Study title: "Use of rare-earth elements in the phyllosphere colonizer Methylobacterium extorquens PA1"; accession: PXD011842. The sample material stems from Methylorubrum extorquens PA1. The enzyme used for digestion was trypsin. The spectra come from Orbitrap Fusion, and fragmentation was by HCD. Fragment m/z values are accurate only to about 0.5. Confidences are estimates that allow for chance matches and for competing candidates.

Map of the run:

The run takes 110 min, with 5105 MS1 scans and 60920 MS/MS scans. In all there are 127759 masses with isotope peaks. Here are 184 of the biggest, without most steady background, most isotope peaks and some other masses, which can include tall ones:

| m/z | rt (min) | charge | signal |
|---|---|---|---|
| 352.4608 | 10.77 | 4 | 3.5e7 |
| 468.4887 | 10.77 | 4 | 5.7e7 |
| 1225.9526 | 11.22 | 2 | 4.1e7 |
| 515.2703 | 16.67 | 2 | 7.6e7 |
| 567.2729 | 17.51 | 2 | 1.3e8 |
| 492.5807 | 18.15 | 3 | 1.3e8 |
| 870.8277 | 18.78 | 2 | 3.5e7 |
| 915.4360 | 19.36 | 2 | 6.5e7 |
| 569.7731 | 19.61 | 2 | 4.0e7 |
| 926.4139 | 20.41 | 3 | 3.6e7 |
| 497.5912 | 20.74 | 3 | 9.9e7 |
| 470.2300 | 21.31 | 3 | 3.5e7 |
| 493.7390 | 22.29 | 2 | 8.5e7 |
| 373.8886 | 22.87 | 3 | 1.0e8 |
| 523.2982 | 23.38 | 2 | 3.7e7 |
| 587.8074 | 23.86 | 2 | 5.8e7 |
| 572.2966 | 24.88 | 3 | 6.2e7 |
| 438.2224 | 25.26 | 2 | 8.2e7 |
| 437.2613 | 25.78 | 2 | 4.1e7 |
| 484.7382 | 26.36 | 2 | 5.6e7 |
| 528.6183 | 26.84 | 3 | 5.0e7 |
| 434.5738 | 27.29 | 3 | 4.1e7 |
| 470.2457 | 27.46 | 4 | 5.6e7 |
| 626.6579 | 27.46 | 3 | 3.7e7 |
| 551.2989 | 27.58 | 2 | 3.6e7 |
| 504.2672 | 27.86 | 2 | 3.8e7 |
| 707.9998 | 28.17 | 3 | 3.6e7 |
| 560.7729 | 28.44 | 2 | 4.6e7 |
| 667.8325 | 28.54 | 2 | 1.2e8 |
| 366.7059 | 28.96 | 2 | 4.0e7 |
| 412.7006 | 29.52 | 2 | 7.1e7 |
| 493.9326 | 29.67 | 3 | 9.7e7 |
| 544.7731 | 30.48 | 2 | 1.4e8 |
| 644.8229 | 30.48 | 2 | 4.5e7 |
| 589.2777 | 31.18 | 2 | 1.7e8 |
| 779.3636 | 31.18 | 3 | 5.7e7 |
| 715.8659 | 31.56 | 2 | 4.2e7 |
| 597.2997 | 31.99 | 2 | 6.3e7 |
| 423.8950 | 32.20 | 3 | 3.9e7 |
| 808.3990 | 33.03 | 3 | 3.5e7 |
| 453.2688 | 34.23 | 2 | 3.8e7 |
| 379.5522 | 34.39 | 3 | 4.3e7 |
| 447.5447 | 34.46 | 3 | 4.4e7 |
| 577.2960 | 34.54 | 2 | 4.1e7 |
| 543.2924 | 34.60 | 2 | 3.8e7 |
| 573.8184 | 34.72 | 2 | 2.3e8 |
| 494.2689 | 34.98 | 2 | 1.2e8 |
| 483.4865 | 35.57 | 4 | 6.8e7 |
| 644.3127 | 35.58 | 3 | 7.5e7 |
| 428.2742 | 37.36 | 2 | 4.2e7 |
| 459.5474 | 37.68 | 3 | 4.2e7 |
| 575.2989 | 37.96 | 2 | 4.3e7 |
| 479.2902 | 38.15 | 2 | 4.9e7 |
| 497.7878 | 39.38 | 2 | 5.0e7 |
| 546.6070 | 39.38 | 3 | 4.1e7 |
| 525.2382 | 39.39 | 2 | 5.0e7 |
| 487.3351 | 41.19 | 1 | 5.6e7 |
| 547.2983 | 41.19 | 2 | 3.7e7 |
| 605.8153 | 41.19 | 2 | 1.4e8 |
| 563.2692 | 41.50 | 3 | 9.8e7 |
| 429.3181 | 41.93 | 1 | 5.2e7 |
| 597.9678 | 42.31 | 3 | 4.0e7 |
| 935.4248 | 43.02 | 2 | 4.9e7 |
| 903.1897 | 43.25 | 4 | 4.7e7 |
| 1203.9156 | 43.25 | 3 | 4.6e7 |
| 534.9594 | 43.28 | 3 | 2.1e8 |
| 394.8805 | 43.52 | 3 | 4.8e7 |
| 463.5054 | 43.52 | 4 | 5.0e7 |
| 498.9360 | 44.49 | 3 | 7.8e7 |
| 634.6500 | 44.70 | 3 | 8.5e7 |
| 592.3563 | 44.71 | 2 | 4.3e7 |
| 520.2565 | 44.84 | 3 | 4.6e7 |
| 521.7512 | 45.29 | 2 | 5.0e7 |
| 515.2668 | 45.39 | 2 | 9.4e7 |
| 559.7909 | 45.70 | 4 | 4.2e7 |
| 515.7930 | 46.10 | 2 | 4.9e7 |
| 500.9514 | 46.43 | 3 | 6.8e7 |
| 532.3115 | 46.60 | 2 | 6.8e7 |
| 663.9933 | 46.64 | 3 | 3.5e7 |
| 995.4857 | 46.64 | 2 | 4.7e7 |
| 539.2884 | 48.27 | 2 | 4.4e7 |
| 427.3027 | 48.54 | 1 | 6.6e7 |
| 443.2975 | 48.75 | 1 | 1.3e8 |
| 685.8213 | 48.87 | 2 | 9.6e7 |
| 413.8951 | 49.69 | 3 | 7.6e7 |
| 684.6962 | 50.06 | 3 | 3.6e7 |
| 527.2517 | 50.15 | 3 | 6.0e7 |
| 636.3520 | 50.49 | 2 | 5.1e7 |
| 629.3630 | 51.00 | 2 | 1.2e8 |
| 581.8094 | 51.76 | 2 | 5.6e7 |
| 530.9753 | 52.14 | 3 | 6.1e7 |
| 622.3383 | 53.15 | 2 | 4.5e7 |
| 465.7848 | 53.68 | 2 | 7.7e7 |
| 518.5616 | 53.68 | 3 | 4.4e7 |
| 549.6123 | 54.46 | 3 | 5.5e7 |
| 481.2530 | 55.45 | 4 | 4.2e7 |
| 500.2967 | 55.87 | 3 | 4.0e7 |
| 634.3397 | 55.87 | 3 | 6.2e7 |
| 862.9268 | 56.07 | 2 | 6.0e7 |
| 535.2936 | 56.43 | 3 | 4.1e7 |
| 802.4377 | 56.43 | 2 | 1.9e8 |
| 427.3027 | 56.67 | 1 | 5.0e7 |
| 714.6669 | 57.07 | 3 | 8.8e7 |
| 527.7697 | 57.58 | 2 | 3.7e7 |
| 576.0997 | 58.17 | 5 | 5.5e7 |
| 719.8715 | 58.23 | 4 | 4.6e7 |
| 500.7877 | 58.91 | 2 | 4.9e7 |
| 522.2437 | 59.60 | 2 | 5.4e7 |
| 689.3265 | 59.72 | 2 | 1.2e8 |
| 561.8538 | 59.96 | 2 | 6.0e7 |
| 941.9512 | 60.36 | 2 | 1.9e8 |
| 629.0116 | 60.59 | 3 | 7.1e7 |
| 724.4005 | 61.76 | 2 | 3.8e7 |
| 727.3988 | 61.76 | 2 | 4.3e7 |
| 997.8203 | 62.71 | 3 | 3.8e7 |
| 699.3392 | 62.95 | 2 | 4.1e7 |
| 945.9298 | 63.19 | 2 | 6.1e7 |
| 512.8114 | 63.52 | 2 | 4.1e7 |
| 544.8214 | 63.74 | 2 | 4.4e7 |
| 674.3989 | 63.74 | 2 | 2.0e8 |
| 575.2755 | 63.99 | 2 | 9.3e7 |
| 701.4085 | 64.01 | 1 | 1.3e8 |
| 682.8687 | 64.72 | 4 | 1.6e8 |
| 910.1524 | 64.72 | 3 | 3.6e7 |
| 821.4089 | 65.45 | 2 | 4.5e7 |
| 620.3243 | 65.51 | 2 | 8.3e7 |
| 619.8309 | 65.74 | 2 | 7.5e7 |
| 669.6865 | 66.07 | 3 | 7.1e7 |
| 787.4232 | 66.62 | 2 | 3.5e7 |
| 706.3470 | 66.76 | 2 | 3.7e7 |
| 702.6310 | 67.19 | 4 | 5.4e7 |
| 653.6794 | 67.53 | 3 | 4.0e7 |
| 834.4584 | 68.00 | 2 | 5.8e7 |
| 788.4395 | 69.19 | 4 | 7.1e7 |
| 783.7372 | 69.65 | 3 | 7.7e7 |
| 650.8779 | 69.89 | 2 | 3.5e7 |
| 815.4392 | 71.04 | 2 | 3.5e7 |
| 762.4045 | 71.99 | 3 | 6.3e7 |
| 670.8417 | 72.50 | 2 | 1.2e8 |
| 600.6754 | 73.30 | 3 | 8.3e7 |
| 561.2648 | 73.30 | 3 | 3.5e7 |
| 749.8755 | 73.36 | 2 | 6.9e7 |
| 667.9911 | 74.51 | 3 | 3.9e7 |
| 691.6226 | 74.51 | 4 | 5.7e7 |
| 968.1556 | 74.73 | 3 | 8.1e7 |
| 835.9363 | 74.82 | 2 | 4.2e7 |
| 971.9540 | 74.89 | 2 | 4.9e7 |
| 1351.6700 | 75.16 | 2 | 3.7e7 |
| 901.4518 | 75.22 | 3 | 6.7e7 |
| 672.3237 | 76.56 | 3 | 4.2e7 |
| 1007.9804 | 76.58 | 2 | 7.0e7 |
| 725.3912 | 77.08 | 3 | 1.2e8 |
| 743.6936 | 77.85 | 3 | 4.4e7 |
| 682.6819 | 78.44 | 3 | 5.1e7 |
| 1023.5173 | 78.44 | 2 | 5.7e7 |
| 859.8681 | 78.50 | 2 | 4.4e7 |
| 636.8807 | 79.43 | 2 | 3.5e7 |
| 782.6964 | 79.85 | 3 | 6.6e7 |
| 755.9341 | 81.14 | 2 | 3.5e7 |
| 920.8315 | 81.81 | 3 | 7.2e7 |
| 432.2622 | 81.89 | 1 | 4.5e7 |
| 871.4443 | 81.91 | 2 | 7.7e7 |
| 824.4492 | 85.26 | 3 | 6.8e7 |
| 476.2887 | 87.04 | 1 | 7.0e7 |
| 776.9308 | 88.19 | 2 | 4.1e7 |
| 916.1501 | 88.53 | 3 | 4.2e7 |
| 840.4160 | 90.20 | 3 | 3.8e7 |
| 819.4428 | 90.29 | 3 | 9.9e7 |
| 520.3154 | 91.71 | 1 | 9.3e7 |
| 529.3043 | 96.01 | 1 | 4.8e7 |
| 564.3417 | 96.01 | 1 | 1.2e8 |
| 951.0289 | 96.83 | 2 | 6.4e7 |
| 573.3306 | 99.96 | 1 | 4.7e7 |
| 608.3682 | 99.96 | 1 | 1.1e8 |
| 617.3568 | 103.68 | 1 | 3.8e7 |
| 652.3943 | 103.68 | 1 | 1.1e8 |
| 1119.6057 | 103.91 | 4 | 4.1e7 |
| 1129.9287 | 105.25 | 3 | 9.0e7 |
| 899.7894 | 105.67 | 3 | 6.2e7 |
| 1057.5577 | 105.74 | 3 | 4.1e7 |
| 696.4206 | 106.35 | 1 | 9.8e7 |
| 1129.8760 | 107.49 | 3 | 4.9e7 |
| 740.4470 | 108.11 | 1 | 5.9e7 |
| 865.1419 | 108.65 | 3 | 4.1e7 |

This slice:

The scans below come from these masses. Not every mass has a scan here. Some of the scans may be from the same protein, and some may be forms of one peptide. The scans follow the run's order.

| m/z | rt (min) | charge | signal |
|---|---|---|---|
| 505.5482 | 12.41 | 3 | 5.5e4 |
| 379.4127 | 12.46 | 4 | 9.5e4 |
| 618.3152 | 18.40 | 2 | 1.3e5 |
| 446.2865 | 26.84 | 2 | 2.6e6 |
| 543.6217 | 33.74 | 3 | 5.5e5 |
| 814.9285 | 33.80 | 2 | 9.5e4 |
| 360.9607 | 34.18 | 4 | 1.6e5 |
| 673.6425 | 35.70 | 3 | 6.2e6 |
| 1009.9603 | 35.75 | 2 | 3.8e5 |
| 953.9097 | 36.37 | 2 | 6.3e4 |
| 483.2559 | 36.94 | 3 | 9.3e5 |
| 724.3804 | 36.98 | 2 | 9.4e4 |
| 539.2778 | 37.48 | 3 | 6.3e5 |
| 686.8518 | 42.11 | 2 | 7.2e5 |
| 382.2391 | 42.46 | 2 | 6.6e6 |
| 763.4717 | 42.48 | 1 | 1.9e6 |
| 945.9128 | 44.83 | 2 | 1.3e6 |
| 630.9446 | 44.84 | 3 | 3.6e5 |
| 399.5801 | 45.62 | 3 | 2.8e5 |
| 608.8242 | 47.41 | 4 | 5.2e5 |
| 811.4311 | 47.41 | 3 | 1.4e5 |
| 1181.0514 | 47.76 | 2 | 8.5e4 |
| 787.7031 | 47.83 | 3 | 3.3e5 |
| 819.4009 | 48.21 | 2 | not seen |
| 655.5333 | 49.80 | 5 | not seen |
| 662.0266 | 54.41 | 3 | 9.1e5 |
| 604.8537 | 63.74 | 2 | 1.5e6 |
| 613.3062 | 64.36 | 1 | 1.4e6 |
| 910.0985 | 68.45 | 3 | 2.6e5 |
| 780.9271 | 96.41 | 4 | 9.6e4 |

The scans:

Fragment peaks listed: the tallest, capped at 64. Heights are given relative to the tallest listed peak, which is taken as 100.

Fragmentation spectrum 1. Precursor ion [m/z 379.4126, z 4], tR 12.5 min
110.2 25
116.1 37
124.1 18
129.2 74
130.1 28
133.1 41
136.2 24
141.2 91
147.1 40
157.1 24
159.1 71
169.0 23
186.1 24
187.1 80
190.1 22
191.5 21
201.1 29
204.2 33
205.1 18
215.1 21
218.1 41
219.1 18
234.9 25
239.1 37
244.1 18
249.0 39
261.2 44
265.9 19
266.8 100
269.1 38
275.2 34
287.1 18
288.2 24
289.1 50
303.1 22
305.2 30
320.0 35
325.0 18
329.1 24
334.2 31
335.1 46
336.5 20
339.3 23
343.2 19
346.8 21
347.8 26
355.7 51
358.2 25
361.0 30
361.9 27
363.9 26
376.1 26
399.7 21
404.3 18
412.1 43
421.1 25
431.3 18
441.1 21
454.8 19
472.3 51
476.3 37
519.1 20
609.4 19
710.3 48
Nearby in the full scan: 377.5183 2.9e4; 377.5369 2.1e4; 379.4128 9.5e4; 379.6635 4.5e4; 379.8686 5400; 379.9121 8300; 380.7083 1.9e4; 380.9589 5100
Best hit: GEGC(+57.02)C(+57.02)GALTHHMGK
Posterior probability: 0.99
Protein: Glycolate oxidase iron-sulfur subunit (KEC54_17440, A0AAX3WA44, Methylorubrum extorquens)
Labelled peaks: 110.2 immonium H, 147.1 y1, 159.1 a2, 186.1 y2-H2O, 187.1 b2, 204.2 y2, 244.1 b3, 275.2 y7+++, 335.1 y3, 346.8 b7++, 376.1 a4, 412.1 y7++, 472.3 y4, 476.3 y9++, 609.4 y5, 710.3 y6

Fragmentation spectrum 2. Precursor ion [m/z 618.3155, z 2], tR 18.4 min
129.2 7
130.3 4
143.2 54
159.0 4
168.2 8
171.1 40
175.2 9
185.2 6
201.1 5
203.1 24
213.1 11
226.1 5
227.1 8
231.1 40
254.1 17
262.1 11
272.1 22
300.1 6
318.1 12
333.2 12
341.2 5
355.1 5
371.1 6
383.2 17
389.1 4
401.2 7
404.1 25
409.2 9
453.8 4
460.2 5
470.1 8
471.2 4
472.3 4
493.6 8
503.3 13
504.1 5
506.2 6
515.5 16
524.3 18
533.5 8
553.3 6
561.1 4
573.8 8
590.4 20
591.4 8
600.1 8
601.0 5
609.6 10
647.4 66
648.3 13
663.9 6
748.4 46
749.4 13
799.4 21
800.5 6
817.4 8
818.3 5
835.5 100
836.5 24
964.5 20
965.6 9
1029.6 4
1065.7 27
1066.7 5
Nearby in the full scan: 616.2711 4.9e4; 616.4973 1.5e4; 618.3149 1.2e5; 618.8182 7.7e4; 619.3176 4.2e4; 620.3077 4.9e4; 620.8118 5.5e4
Best hit: AVTESTGSVAASR
Posterior probability: 0.99
Protein: Patatin-like phospholipase family protein (KEC54_22080, A0AAX3WDV5, Methylorubrum extorquens)
Labelled peaks: 143.2 a2, 171.1 b2, 175.2 y1, 254.1 b3-H2O, 262.1 y2, 272.1 b3, 333.2 y3, 383.2 b4-H2O, 401.2 b4, 404.1 y4, 409.2 y9-H2O++, 460.2 a5, 503.3 y5, 504.1 y5 13C, 524.3 y11-H2O++, 533.5 y11++, 573.8 y12-H2O++, 590.4 y6, 591.4 y6 13C, 609.6 prec-H2O++, 647.4 y7, 648.3 y7 13C, 748.4 y8, 749.4 y8 13C, 817.4 y9-H2O, 818.3 y9-H2O 13C, 835.5 y9, 836.5 y9 13C, 964.5 y10, 965.6 y10 13C, 1065.7 y11, 1066.7 y11 13C

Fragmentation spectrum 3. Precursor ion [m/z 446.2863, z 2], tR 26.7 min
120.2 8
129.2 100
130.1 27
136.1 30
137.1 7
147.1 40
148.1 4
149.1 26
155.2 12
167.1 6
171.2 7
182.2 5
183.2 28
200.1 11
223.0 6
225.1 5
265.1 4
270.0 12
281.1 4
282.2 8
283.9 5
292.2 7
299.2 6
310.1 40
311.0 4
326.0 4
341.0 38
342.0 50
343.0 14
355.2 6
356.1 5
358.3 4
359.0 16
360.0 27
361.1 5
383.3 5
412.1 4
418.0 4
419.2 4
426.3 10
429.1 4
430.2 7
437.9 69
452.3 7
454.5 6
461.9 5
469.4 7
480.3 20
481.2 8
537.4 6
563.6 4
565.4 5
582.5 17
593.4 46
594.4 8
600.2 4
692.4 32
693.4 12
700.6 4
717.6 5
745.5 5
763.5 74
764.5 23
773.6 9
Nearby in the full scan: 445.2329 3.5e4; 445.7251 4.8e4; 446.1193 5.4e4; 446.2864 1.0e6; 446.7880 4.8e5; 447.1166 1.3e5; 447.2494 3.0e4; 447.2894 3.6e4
Best hit: KAVLGLYK
Posterior probability: 0.99
Protein: MxaD family protein (TK0001_4135, A0A2N9ATS0, Methylorubrum extorquens)
Labelled peaks: 136.1 immonium Y, 147.1 y1, 182.2 b2-H2O, 183.2 b2-NH3, 200.1 b2, 281.1 b3-H2O, 282.2 b3-NH3, 292.2 y2-H2O, 299.2 b3, 310.1 y2, 452.3 b5-NH3, 469.4 b5, 480.3 y4, 481.2 y4 13C, 565.4 b6-NH3, 582.5 b6, 593.4 y5, 594.4 y5 13C, 692.4 y6, 693.4 y6 13C, 763.5 y7, 764.5 y7 13C

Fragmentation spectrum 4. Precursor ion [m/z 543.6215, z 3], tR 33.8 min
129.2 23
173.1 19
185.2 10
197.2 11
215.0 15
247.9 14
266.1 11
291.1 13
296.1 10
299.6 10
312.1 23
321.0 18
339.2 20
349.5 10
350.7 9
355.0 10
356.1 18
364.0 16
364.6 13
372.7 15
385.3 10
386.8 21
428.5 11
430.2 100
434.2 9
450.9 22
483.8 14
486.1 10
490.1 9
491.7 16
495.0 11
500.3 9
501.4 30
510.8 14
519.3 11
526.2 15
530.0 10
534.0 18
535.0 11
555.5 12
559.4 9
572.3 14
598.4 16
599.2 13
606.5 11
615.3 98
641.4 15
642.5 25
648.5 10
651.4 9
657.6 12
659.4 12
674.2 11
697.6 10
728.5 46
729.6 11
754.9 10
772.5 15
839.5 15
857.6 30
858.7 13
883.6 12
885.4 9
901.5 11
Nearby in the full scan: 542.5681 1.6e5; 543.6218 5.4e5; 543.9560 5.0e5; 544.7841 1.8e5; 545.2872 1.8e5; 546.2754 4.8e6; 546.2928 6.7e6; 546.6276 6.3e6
Best hit: QKVSESIEINAPADK
Posterior probability: 0.99
Protein: MxaD family protein (TK0001_4135, A0A2N9ATS0, Methylorubrum extorquens)
Labelled peaks: 129.2 b2++ or y1-H2O, 386.8 b7++, 430.2 y4, 486.1 y9++, 501.4 y5, 572.3 b5, 615.3 y6, 641.4 b6-H2O, 659.4 b6, 728.5 y7, 729.6 y7 13C, 772.5 b7, 883.6 b8-H2O, 901.5 b8

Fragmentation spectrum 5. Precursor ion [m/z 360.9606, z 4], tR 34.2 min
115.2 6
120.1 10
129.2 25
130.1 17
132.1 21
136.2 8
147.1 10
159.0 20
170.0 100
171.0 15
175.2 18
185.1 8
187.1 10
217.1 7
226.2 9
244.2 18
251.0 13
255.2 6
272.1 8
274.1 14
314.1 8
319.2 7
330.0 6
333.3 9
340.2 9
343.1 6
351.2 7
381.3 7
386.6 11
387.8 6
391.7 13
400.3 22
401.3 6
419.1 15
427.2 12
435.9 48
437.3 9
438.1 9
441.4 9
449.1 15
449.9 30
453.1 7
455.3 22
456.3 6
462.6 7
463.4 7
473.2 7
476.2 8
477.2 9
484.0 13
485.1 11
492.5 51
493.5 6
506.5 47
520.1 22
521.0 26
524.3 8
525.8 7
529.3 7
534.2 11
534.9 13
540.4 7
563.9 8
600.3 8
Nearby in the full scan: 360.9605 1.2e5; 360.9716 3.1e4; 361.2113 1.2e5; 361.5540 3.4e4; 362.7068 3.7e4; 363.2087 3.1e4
Best hit: AGELERDVVVVVR
Posterior probability: 0.95
Protein: Phosphogluconate dehydratase (edd, A0AAX3WNH0, Methylorubrum extorquens)
Labelled peaks: 129.2 b2, 175.2 y1, 274.1 y2, 435.9 b8++, 455.3 y4-NH3, 456.3 y4-NH3 13C, 534.9 b10++

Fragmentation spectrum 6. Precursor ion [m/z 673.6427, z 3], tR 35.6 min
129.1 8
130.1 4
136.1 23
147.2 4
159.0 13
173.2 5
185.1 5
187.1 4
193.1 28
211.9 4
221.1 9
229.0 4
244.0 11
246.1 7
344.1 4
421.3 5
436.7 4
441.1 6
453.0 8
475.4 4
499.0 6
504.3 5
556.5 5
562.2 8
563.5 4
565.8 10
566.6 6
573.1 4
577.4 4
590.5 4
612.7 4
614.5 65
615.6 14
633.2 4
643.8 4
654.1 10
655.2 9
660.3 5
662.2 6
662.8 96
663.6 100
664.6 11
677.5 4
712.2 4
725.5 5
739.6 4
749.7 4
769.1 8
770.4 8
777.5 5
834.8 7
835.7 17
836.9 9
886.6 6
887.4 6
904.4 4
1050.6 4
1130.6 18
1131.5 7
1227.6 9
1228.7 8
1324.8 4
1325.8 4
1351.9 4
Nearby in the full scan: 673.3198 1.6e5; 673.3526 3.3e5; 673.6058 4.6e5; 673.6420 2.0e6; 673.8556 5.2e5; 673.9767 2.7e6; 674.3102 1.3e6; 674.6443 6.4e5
Best hit: GYMNNDPPPELNDEASKK
Posterior probability: 0.99
Protein: MxaD family protein (TK0001_4135, A0A2N9ATS0, Methylorubrum extorquens)
Labelled peaks: 129.1 y1-H2O, 136.1 immonium Y, 147.2 y1, 193.1 a2, 221.1 b2, 453.0 y8++, 565.8 y10++, 614.5 y11++, 654.1 y12-H2O++, 660.3 y6-NH3, 662.8 y12++, 677.5 y6, 777.5 y14++, 904.4 y8, 1130.6 y10, 1131.5 y10 13C, 1227.6 y11, 1228.7 y11 13C, 1324.8 y12, 1325.8 y12 13C

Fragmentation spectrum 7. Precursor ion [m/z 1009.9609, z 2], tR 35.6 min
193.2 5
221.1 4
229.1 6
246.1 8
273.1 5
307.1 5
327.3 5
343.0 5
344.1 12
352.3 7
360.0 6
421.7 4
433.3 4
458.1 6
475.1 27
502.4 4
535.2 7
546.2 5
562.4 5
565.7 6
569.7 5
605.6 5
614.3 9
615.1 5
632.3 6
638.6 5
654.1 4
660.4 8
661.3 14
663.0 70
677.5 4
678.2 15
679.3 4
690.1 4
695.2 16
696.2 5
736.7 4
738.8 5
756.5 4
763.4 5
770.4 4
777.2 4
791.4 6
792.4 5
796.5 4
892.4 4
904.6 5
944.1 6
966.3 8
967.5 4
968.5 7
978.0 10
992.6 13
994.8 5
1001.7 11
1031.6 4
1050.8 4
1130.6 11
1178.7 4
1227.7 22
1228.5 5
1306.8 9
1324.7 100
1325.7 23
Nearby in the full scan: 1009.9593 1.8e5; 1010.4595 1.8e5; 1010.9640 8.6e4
Same neutral mass as scan 6, at another charge and at about the same time. Recurring here: that scan's b2, y6, y8, y10, y11, y11++, y12 and y12++.
Best hit: GYMNNDPPPELNDEASKK
Posterior probability: 0.99
Protein: MxaD family protein (TK0001_4135, A0A2N9ATS0, Methylorubrum extorquens)
Labelled peaks: 193.2 a2, 221.1 b2, 352.3 b3, 433.3 y4, 562.4 y5, 614.3 y11++, 660.4 y6-NH3, 663.0 y12++, 677.5 y6, 678.2 b6-NH3, 679.3 b6-NH3 13C, 695.2 b6, 696.2 b6 13C, 791.4 y7, 904.6 y8, 968.5 b9-H2O, 1130.6 y10, 1227.7 y11, 1228.5 b11, 1324.7 y12, 1325.7 y12 13C

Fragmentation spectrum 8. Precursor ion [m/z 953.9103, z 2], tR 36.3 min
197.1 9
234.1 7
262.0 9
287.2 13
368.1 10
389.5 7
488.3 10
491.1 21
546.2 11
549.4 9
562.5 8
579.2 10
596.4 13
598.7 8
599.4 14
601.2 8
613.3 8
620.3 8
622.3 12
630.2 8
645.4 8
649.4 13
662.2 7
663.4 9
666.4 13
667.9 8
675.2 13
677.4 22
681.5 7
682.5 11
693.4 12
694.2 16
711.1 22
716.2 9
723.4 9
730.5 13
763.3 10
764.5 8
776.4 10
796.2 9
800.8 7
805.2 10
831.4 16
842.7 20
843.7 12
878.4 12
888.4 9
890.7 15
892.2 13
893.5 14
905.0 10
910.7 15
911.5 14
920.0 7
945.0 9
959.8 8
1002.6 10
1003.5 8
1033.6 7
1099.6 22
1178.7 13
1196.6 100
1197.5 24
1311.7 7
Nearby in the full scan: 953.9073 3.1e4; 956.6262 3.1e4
Best hit: GYM(+15.99)NNDPPPELNDEASK
Posterior probability: 0.99
Protein: MxaD family protein (TK0001_4135, A0A2N9ATS0, Methylorubrum extorquens)
Labelled peaks: 234.1 y2, 287.2 y3-H2O, 368.1 b3, 549.4 y5, 579.2 b5-NH3, 596.4 b5, 598.7 y11++, 645.4 y6-H2O, 663.4 y6, 693.4 b6-H2O, 694.2 b6-NH3, 711.1 b6, 776.4 y7, 888.4 b8-NH3 or y8-NH3, 945.0 prec-H2O++, 1002.6 y9, 1003.5 y9 13C, 1099.6 y10, 1196.6 y11, 1197.5 y11 13C, 1311.7 y12

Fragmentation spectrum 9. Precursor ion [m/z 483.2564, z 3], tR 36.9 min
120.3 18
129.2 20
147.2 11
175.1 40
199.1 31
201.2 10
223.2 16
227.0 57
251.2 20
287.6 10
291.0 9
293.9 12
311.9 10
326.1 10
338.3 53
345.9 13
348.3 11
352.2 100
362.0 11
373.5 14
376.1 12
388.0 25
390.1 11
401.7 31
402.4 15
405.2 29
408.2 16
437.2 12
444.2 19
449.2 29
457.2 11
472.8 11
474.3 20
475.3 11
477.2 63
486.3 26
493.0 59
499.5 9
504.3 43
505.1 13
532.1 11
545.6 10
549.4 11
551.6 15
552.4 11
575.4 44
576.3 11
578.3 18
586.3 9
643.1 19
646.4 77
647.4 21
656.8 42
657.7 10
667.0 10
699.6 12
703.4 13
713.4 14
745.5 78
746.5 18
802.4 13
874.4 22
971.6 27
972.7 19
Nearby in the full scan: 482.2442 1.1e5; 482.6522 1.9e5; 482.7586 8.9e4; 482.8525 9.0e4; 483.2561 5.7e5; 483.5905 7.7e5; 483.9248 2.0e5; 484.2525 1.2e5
Best hit: PELHPEVAAVTER
Posterior probability: 0.99
Protein: Phosphogluconate dehydratase (edd, A0AAX3WNH0, Methylorubrum extorquens)
Labelled peaks: 175.1 y1, 199.1 a2, 227.0 b2, 352.2 b6++, 373.5 y7++, 401.7 b7++, 405.2 y3, 437.2 b8++, 449.2 a4, 472.8 b9++, 486.3 y9++ or y4-H2O, 504.3 y4, 505.1 y4 13C, 575.4 y5, 576.3 y5 13C, 646.4 y6, 647.4 y6 13C, 703.4 b6, 745.5 y7, 746.5 y7 13C, 802.4 b7, 874.4 y8, 971.6 y9, 972.7 y9 13C

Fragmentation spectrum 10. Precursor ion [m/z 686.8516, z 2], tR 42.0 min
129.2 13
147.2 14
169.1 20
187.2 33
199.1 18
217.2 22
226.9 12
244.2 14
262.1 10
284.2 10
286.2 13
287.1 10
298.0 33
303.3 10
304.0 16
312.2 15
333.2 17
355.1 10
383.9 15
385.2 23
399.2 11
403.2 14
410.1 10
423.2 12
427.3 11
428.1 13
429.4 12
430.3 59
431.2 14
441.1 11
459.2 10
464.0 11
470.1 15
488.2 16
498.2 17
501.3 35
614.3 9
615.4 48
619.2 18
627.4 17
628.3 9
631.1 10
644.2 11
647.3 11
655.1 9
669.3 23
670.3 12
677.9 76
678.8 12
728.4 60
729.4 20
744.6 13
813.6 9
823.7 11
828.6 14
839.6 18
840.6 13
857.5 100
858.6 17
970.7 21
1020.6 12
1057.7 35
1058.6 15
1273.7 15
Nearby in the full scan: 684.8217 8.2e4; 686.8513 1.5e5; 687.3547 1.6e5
Relative to scan 4, this peptide measures about 256.15 Da lighter. The peaks in common include that scan's y4, y5, y6 and y7. Moved by the same mass: scan 4's b6 to 403.2 (b4 here).
Best hit: VSESIEINAPADK
Posterior probability: 0.99
Protein: MxaD family protein (TK0001_4135, A0A2N9ATS0, Methylorubrum extorquens)
Labelled peaks: 129.2 y1-H2O, 147.2 y1, 169.1 b2-H2O, 187.2 b2, 244.2 y2-H2O, 262.1 y2, 333.2 y3, 385.2 b4-H2O, 403.2 b4, 429.4 y8++, 430.3 y4, 431.2 y4 13C, 501.3 y5, 615.4 y6, 627.4 b6-H2O, 677.9 prec-H2O++, 728.4 y7, 729.4 y7 13C, 857.5 y8, 858.6 y8 13C, 1057.7 y10, 1058.6 y10 13C, 1273.7 y12

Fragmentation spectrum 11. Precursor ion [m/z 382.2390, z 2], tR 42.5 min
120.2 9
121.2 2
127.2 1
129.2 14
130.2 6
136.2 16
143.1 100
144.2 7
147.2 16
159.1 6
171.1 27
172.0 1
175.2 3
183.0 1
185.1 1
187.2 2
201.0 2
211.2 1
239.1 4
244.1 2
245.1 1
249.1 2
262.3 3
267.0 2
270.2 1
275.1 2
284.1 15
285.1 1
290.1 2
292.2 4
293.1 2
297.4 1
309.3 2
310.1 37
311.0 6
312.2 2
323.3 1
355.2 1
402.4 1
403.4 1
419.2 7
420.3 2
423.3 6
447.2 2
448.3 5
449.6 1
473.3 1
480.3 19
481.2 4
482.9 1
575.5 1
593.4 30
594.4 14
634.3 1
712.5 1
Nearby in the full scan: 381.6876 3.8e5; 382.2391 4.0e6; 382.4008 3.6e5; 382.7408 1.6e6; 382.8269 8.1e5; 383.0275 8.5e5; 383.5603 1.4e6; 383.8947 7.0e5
Against scan 3, this peptide measures about 128.09 Da lighter. Recurring here: scan 3's y1, y2, y4 and y5. Moved by the same mass: that scan's b3 to 171.1 (b2 here).
Best hit: AVLGLYK
Posterior probability: 0.99
Protein: MxaD family protein (TK0001_4135, A0A2N9ATS0, Methylorubrum extorquens)
Labelled peaks: 129.2 y1-H2O, 136.2 immonium Y, 143.1 a2, 147.2 y1, 171.1 b2, 284.1 b3, 292.2 y2-H2O, 310.1 y2, 423.3 y3, 480.3 y4, 481.2 y4 13C, 593.4 y5, 594.4 y5 13C

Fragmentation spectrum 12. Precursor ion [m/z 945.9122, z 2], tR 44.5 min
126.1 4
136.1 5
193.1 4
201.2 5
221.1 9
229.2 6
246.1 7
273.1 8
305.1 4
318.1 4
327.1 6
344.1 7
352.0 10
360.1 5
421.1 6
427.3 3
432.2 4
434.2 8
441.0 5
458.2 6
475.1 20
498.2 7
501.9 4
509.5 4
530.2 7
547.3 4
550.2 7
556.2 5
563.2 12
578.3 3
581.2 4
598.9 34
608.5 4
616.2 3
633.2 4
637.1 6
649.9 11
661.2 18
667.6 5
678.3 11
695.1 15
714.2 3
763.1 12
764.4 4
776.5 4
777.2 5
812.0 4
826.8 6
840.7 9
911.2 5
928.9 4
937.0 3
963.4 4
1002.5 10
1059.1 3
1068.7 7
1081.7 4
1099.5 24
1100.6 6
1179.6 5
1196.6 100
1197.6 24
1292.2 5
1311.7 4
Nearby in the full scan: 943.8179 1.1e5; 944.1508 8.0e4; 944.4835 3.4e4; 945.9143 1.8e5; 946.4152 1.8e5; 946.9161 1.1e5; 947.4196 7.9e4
Compared with scan 8, the neutral mass is about 16.00 Da lighter. Recurring here: that scan's y7, y9, y10, y11, y11++ and y12. Shifted by that mass: scan 8's b3 to 352.0, b6 to 695.1.
Best hit: GYMNNDPPPELNDEASK
Posterior probability: 0.99
Protein: MxaD family protein (TK0001_4135, A0A2N9ATS0, Methylorubrum extorquens)
Labelled peaks: 136.1 immonium Y, 193.1 a2, 221.1 b2, 305.1 y3, 352.0 b3, 434.2 y4, 501.9 y9++, 563.2 b5-NH3, 598.9 y11++, 678.3 b6-NH3, 695.1 b6, 776.5 y7, 937.0 prec-H2O++, 1002.5 y9, 1099.5 y10, 1100.6 y10 13C, 1179.6 y11-NH3, 1196.6 y11, 1197.6 y11 13C, 1311.7 y12

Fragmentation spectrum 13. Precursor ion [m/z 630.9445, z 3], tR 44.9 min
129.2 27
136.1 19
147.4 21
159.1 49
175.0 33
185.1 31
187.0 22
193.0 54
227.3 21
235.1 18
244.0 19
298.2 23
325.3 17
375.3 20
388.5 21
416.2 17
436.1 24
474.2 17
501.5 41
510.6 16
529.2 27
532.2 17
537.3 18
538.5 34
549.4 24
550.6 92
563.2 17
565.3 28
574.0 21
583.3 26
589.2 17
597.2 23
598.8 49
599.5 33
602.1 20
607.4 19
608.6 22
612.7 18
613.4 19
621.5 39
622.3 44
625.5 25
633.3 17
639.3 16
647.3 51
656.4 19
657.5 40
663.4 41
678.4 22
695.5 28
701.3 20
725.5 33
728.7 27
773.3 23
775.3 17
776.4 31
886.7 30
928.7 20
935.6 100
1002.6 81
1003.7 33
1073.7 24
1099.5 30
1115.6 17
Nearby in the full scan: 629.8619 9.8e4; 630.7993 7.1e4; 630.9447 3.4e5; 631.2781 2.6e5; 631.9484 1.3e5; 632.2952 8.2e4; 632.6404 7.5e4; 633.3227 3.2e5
Same neutral mass as scan 12, at another charge and at about the same time. Recurring here: scan 12's y7, y9, y10 and y11++.
Best hit: GYMNNDPPPELNDEASK
Posterior probability: 0.99
Protein: MxaD family protein (TK0001_4135, A0A2N9ATS0, Methylorubrum extorquens)
Labelled peaks: 129.2 y1-H2O, 136.1 immonium Y, 193.0 a2, 549.4 y5, 550.6 y10++, 598.8 y11++, 656.4 y12++, 663.4 y6, 775.3 b7-NH3, 776.4 y7, 1002.6 y9, 1003.7 y9 13C, 1099.5 y10, 1115.6 b10

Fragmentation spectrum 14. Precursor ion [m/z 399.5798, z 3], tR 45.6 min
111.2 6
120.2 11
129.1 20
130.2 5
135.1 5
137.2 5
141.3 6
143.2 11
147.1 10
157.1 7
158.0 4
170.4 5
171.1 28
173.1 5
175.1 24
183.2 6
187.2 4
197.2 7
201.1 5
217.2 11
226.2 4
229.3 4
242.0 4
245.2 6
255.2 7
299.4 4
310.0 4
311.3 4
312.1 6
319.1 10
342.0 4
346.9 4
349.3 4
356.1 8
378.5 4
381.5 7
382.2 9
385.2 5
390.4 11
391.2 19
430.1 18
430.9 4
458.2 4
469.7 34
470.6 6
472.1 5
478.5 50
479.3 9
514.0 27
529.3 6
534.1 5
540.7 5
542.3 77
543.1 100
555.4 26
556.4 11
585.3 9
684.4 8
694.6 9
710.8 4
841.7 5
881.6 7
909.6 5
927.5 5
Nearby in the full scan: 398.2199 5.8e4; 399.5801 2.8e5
Best hit: IGAPFRPLVAR
Posterior probability: 0.99
Protein: Glycolate oxidase iron-sulfur subunit (KEC54_17440, A0AAX3WA44, Methylorubrum extorquens)
Labelled peaks: 120.2 immonium F, 143.2 a2, 157.1 y1-H2O, 171.1 b2, 175.1 y1, 242.0 b3, 356.1 y6++, 430.1 y7++, 478.5 y8++, 514.0 y9++, 542.3 y10++, 555.4 y5, 556.4 y5 13C

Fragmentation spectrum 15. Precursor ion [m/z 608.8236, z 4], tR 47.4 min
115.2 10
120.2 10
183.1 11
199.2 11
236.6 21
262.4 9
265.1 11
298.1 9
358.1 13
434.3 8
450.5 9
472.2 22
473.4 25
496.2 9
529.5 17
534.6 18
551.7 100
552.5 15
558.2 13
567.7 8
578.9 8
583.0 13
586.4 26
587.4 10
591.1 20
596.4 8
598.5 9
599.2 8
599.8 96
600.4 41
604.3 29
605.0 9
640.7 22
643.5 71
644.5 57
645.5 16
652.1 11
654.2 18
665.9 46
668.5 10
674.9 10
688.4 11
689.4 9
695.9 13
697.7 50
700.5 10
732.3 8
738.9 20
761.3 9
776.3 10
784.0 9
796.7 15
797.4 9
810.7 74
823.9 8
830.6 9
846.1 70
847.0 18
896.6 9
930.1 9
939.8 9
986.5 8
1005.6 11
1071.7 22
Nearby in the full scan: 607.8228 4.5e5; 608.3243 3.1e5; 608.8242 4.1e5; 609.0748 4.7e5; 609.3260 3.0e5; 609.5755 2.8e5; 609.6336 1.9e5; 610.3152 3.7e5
Best hit: MSGASGKVPAAIHVSPEAVGGGPISR
Posterior probability: 0.99
Protein: Phosphogluconate dehydratase (edd, A0AAX3WNH0, Methylorubrum extorquens)
Labelled peaks: 262.4 y2, 434.3 b5, 472.2 y4, 529.5 y5, 586.4 y6, 587.4 y6 13C, 643.5 y7, 654.2 b14++, 697.7 b15++, 700.5 b8-H2O, 797.4 b9-H2O, 810.7 b17++, 846.1 b18++

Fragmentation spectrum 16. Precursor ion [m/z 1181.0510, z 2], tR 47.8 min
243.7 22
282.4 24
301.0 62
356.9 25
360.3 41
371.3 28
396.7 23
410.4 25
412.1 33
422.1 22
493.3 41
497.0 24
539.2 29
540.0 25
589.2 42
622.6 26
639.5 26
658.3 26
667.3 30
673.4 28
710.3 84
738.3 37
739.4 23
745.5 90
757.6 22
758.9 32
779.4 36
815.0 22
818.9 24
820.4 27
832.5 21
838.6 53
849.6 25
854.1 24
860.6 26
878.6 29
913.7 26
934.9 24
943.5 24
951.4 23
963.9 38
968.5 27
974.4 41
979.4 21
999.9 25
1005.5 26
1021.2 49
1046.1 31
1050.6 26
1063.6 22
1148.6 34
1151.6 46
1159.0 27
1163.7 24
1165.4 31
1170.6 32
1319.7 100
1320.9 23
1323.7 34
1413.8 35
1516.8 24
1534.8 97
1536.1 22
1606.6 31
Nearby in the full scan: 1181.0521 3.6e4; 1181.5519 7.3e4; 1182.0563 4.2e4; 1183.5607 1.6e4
Best hit: EVGATAQVAGGTPAMC(+57.02)DGVTQGQR
Posterior probability: 0.90
Protein: Phosphogluconate dehydratase (edd, A0AAX3WNH0, Methylorubrum extorquens)
Labelled peaks: 360.3 y3, 589.2 y5, 745.5 y7, 860.6 y8, 943.5 y19-H2O++, 1151.6 y10, 1319.7 y12, 1320.9 y12 13C, 1323.7 b15-H2O, 1516.8 y15-H2O, 1534.8 y15

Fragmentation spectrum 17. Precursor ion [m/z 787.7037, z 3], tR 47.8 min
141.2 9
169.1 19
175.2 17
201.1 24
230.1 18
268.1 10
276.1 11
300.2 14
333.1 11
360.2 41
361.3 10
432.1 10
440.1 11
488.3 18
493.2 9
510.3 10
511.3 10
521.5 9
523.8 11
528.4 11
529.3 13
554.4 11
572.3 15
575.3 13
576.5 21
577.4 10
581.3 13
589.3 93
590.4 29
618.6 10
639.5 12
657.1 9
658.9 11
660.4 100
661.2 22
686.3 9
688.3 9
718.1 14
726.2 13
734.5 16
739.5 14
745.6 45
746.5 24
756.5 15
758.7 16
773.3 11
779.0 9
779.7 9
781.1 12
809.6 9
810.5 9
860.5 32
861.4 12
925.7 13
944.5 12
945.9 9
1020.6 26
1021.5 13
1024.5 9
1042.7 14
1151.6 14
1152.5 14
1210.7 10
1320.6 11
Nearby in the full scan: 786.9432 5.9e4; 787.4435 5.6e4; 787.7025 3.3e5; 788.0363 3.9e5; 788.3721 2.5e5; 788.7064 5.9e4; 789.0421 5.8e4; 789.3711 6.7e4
Same neutral mass as scan 16, in a different charge state and at about the same time. Shared peaks include that scan's y3, y5, y7, y8 and y10.
Best hit: EVGATAQVAGGTPAMC(+57.02)DGVTQGQR
Posterior probability: 0.99
Protein: Phosphogluconate dehydratase (edd, A0AAX3WNH0, Methylorubrum extorquens)
Labelled peaks: 175.2 y1, 201.1 a2, 360.2 y3, 361.3 y3 13C, 488.3 y4, 529.3 b6, 572.3 y5-NH3, 576.5 y10++, 589.3 y5, 590.4 y5 13C, 639.5 b7-H2O, 660.4 y12++, 739.5 y14++ or b8-NH3, 745.6 y7, 746.5 y7 13C, 756.5 b8, 860.5 y8, 861.4 y8 13C, 1020.6 y9, 1021.5 y9 13C, 1042.7 b12, 1151.6 y10, 1210.7 b14

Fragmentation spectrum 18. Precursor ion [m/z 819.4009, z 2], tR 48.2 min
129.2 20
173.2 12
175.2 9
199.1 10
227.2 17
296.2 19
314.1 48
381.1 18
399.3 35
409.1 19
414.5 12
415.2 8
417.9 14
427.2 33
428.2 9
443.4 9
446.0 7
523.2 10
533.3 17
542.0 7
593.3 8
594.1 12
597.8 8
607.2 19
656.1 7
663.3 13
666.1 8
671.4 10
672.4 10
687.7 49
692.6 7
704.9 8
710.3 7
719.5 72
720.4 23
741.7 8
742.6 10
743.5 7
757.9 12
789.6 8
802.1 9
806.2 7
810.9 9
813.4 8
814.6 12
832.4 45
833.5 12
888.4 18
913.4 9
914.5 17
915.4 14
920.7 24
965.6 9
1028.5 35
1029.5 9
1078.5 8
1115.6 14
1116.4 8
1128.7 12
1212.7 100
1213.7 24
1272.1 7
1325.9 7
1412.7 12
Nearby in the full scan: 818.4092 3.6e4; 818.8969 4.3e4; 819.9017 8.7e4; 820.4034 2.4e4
Best hit: no peptide assigned

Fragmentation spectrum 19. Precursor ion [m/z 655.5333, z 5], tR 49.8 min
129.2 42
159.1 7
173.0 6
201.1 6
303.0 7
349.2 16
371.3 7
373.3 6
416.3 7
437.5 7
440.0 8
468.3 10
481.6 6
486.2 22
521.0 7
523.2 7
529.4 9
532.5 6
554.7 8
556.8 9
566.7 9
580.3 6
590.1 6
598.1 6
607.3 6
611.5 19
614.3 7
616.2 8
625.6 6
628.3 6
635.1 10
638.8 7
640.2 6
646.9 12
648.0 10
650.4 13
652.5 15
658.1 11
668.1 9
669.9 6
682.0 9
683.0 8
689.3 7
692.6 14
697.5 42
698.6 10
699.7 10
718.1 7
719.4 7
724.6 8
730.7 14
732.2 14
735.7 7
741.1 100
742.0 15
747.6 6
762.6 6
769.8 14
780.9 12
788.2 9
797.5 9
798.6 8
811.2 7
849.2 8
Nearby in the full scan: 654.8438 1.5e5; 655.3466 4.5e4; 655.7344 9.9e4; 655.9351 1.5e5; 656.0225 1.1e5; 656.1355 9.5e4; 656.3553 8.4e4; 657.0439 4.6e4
Best hit: EAGVHRPMLAC(+57.02)GNLAHGFAASGEDKPAIIAGR
Posterior probability: 0.90
Protein: Phosphogluconate dehydratase (edd, A0AAX3WNH0, Methylorubrum extorquens)
Labelled peaks: 201.1 b2, 416.3 y4, 529.4 y5, 650.4 b6, 697.5 y7, 698.6 y7 13C, 747.6 b7, 849.2 y17++ or b16-H2O++

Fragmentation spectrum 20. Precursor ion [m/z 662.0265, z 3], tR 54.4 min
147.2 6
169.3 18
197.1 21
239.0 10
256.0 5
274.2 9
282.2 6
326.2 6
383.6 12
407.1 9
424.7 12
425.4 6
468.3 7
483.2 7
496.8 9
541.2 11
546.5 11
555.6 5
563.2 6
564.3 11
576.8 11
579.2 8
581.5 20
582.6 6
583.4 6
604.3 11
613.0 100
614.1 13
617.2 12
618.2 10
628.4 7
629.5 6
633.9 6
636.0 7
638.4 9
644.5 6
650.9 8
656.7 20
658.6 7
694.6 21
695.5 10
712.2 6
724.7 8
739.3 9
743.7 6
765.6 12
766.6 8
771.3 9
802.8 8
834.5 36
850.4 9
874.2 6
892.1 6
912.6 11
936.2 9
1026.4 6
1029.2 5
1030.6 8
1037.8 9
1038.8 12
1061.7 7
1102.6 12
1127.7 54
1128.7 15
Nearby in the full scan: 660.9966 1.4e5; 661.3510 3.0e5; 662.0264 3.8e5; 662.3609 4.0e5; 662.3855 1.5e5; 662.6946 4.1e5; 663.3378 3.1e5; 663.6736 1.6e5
Best hit: VRPDIIATGNIGC(+57.02)ATQIGK
Posterior probability: 0.99
Protein: Glycolate oxidase iron-sulfur subunit (KEC54_17440, A0AAX3WA44, Methylorubrum extorquens)
Labelled peaks: 147.2 y1, 383.6 b7++, 468.3 b4, 546.5 y5, 581.5 b5, 582.6 b5 13C, 604.3 b12++, 617.2 y6, 694.6 b6, 695.5 b6 13C, 765.6 b7, 834.5 y8, 1037.8 b10, 1061.7 y10

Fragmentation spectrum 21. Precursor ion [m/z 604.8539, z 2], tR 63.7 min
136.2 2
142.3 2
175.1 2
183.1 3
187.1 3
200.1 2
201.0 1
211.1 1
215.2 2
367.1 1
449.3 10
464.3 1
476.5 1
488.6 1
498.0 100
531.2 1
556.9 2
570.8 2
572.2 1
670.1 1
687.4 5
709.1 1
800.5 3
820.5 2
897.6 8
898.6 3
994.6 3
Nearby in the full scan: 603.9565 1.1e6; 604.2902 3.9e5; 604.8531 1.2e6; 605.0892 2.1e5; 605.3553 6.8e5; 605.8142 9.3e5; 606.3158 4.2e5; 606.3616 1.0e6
Best hit: LTPPLGVLQDR
Posterior probability: 0.99
Protein: Phosphogluconate dehydratase (edd, A0AAX3WNH0, Methylorubrum extorquens)
Labelled peaks: 175.1 y1, 187.1 a2, 215.2 b2, 449.3 y8++, 498.0 y9++, 687.4 y6, 800.5 y7, 897.6 y8, 898.6 y8 13C, 994.6 y9

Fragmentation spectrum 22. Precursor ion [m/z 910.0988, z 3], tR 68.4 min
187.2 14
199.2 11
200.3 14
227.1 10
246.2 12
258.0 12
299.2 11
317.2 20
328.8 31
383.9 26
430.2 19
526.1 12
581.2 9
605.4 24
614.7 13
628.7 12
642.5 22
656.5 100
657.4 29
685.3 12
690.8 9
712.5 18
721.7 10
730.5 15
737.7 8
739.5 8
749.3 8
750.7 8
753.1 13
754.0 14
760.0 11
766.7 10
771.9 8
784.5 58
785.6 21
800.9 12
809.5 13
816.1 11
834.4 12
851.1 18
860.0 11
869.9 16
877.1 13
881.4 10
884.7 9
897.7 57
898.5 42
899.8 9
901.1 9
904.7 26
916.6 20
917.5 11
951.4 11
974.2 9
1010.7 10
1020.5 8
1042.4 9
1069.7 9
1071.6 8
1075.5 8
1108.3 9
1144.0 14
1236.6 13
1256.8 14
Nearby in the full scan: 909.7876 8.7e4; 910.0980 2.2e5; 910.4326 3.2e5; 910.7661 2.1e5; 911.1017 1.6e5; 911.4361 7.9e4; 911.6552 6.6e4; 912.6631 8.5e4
Best hit: DVPEGHIC(+57.02)C(+57.02)GSAGTYNILQPEIAAR
Posterior probability: 0.90
Protein: Glycolate oxidase iron-sulfur subunit (KEC54_17440, A0AAX3WA44, Methylorubrum extorquens)
Labelled peaks: 187.2 a2, 246.2 y2, 299.2 y3-H2O, 317.2 y3, 328.8 y6++, 430.2 y4, 642.5 b12++, 656.5 y6, 657.4 y6 13C, 712.5 b14-H2O++, 721.7 b14++, 784.5 y7, 785.6 y7 13C, 851.1 b16-H2O++, 860.0 b16++, 897.7 y8, 916.6 b17++, 1010.7 y9

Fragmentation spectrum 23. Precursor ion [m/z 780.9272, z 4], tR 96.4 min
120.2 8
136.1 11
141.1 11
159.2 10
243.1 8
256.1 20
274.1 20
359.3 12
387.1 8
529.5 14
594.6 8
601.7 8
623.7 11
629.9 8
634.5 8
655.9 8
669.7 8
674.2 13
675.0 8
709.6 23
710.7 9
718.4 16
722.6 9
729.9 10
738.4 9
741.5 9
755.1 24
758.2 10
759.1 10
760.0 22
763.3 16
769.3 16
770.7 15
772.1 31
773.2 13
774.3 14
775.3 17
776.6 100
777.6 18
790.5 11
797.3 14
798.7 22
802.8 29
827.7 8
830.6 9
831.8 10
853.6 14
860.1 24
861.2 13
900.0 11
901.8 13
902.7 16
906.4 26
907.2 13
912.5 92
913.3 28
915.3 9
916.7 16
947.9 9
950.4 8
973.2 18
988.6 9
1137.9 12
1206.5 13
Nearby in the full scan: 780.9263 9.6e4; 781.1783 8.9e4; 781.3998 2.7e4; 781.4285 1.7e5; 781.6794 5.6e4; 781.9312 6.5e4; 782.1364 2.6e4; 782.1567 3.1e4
Best hit: GTDIPILHTVELLDWATGGPRPEALAHLK
Posterior probability: 0.90
Protein: Glycolate oxidase iron-sulfur subunit (KEC54_17440, A0AAX3WA44, Methylorubrum extorquens)
Labelled peaks: 141.1 b2-H2O, 256.1 b3-H2O, 274.1 b3, 387.1 b4, 594.6 y11++, 623.7 y12++, 634.5 y6-H2O, 709.6 y14++, 776.6 prec-H2O++++, 802.8 y15++, 860.1 y16++, 912.5 y25+++, 916.7 y17++, 973.2 y18++, 1137.9 y21++, 1206.5 y22++

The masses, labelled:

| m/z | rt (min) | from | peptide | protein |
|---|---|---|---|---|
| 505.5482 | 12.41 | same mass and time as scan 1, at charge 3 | GEGC(+57.02)C(+57.02)GALTHHMGK | Glycolate oxidase iron-sulfur subunit (A0AAX3WA44) |
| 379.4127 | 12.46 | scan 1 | GEGC(+57.02)C(+57.02)GALTHHMGK | Glycolate oxidase iron-sulfur subunit (A0AAX3WA44) |
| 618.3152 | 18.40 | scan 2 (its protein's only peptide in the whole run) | AVTESTGSVAASR | Patatin-like phospholipase family protein (A0AAX3WDV5) (rests on one peptide) |
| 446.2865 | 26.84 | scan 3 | KAVLGLYK | MxaD family protein (A0A2N9ATS0) |
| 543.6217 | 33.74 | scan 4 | QKVSESIEINAPADK | MxaD family protein (A0A2N9ATS0) |
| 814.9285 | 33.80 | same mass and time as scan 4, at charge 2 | QKVSESIEINAPADK | MxaD family protein (A0A2N9ATS0) |
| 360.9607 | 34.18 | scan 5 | AGELERDVVVVVR | edd |
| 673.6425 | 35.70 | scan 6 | GYMNNDPPPELNDEASKK | MxaD family protein (A0A2N9ATS0) |
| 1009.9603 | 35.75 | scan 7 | GYMNNDPPPELNDEASKK | MxaD family protein (A0A2N9ATS0) |
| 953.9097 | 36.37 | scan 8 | GYM(+15.99)NNDPPPELNDEASK | MxaD family protein (A0A2N9ATS0) |
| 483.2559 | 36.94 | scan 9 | PELHPEVAAVTER | edd |
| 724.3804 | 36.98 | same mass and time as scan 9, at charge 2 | PELHPEVAAVTER | edd |
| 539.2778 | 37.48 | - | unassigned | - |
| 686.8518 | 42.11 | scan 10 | VSESIEINAPADK | MxaD family protein (A0A2N9ATS0) |
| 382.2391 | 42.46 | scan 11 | AVLGLYK | MxaD family protein (A0A2N9ATS0) |
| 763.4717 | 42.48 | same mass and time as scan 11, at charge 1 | AVLGLYK | MxaD family protein (A0A2N9ATS0) |
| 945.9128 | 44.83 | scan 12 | GYMNNDPPPELNDEASK | MxaD family protein (A0A2N9ATS0) |
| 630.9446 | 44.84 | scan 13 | GYMNNDPPPELNDEASK | MxaD family protein (A0A2N9ATS0) |
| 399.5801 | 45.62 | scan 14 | IGAPFRPLVAR | Glycolate oxidase iron-sulfur subunit (A0AAX3WA44) |
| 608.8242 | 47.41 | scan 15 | MSGASGKVPAAIHVSPEAVGGGPISR | edd |
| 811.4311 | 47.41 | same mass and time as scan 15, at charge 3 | MSGASGKVPAAIHVSPEAVGGGPISR | edd |
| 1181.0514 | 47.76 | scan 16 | EVGATAQVAGGTPAMC(+57.02)DGVTQGQR | edd |
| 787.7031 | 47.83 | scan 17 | EVGATAQVAGGTPAMC(+57.02)DGVTQGQR | edd |
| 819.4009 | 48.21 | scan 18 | unassigned | - |
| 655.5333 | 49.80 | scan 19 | EAGVHRPMLAC(+57.02)GNLAHGFAASGEDKPAIIAGR | edd |
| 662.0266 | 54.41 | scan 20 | VRPDIIATGNIGC(+57.02)ATQIGK | Glycolate oxidase iron-sulfur subunit (A0AAX3WA44) |
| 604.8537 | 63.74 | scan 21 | LTPPLGVLQDR | edd |
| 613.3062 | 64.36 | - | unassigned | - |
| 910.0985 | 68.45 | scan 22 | DVPEGHIC(+57.02)C(+57.02)GSAGTYNILQPEIAAR | Glycolate oxidase iron-sulfur subunit (A0AAX3WA44) |
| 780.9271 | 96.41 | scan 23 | GTDIPILHTVELLDWATGGPRPEALAHLK | Glycolate oxidase iron-sulfur subunit (A0AAX3WA44) |

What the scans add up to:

- Scans 1, 14, 20, 22 and 23: 5 peptides of Glycolate oxidase iron-sulfur subunit (KEC54_17440, A0AAX3WA44, Methylorubrum extorquens). These scans cover residues 139-149, 243-256, 372-396 and 408-455 of its 465 residues.
- Scans 3, 4, 6, 7, 8, 10, 11, 12 and 13: 6 peptides of MxaD family protein (TK0001_4135, A0A2N9ATS0, Methylorubrum extorquens). These scans cover residues 38-52 and 149-173 of its 187 residues.
- Scans 5, 9, 15, 16, 17, 19 and 21: 6 peptides of Phosphogluconate dehydratase (edd, A0AAX3WNH0, Methylorubrum extorquens). These scans cover residues 2-14, 35-66, 99-122, 467-479, 494-504 and 516-541 of its 609 residues.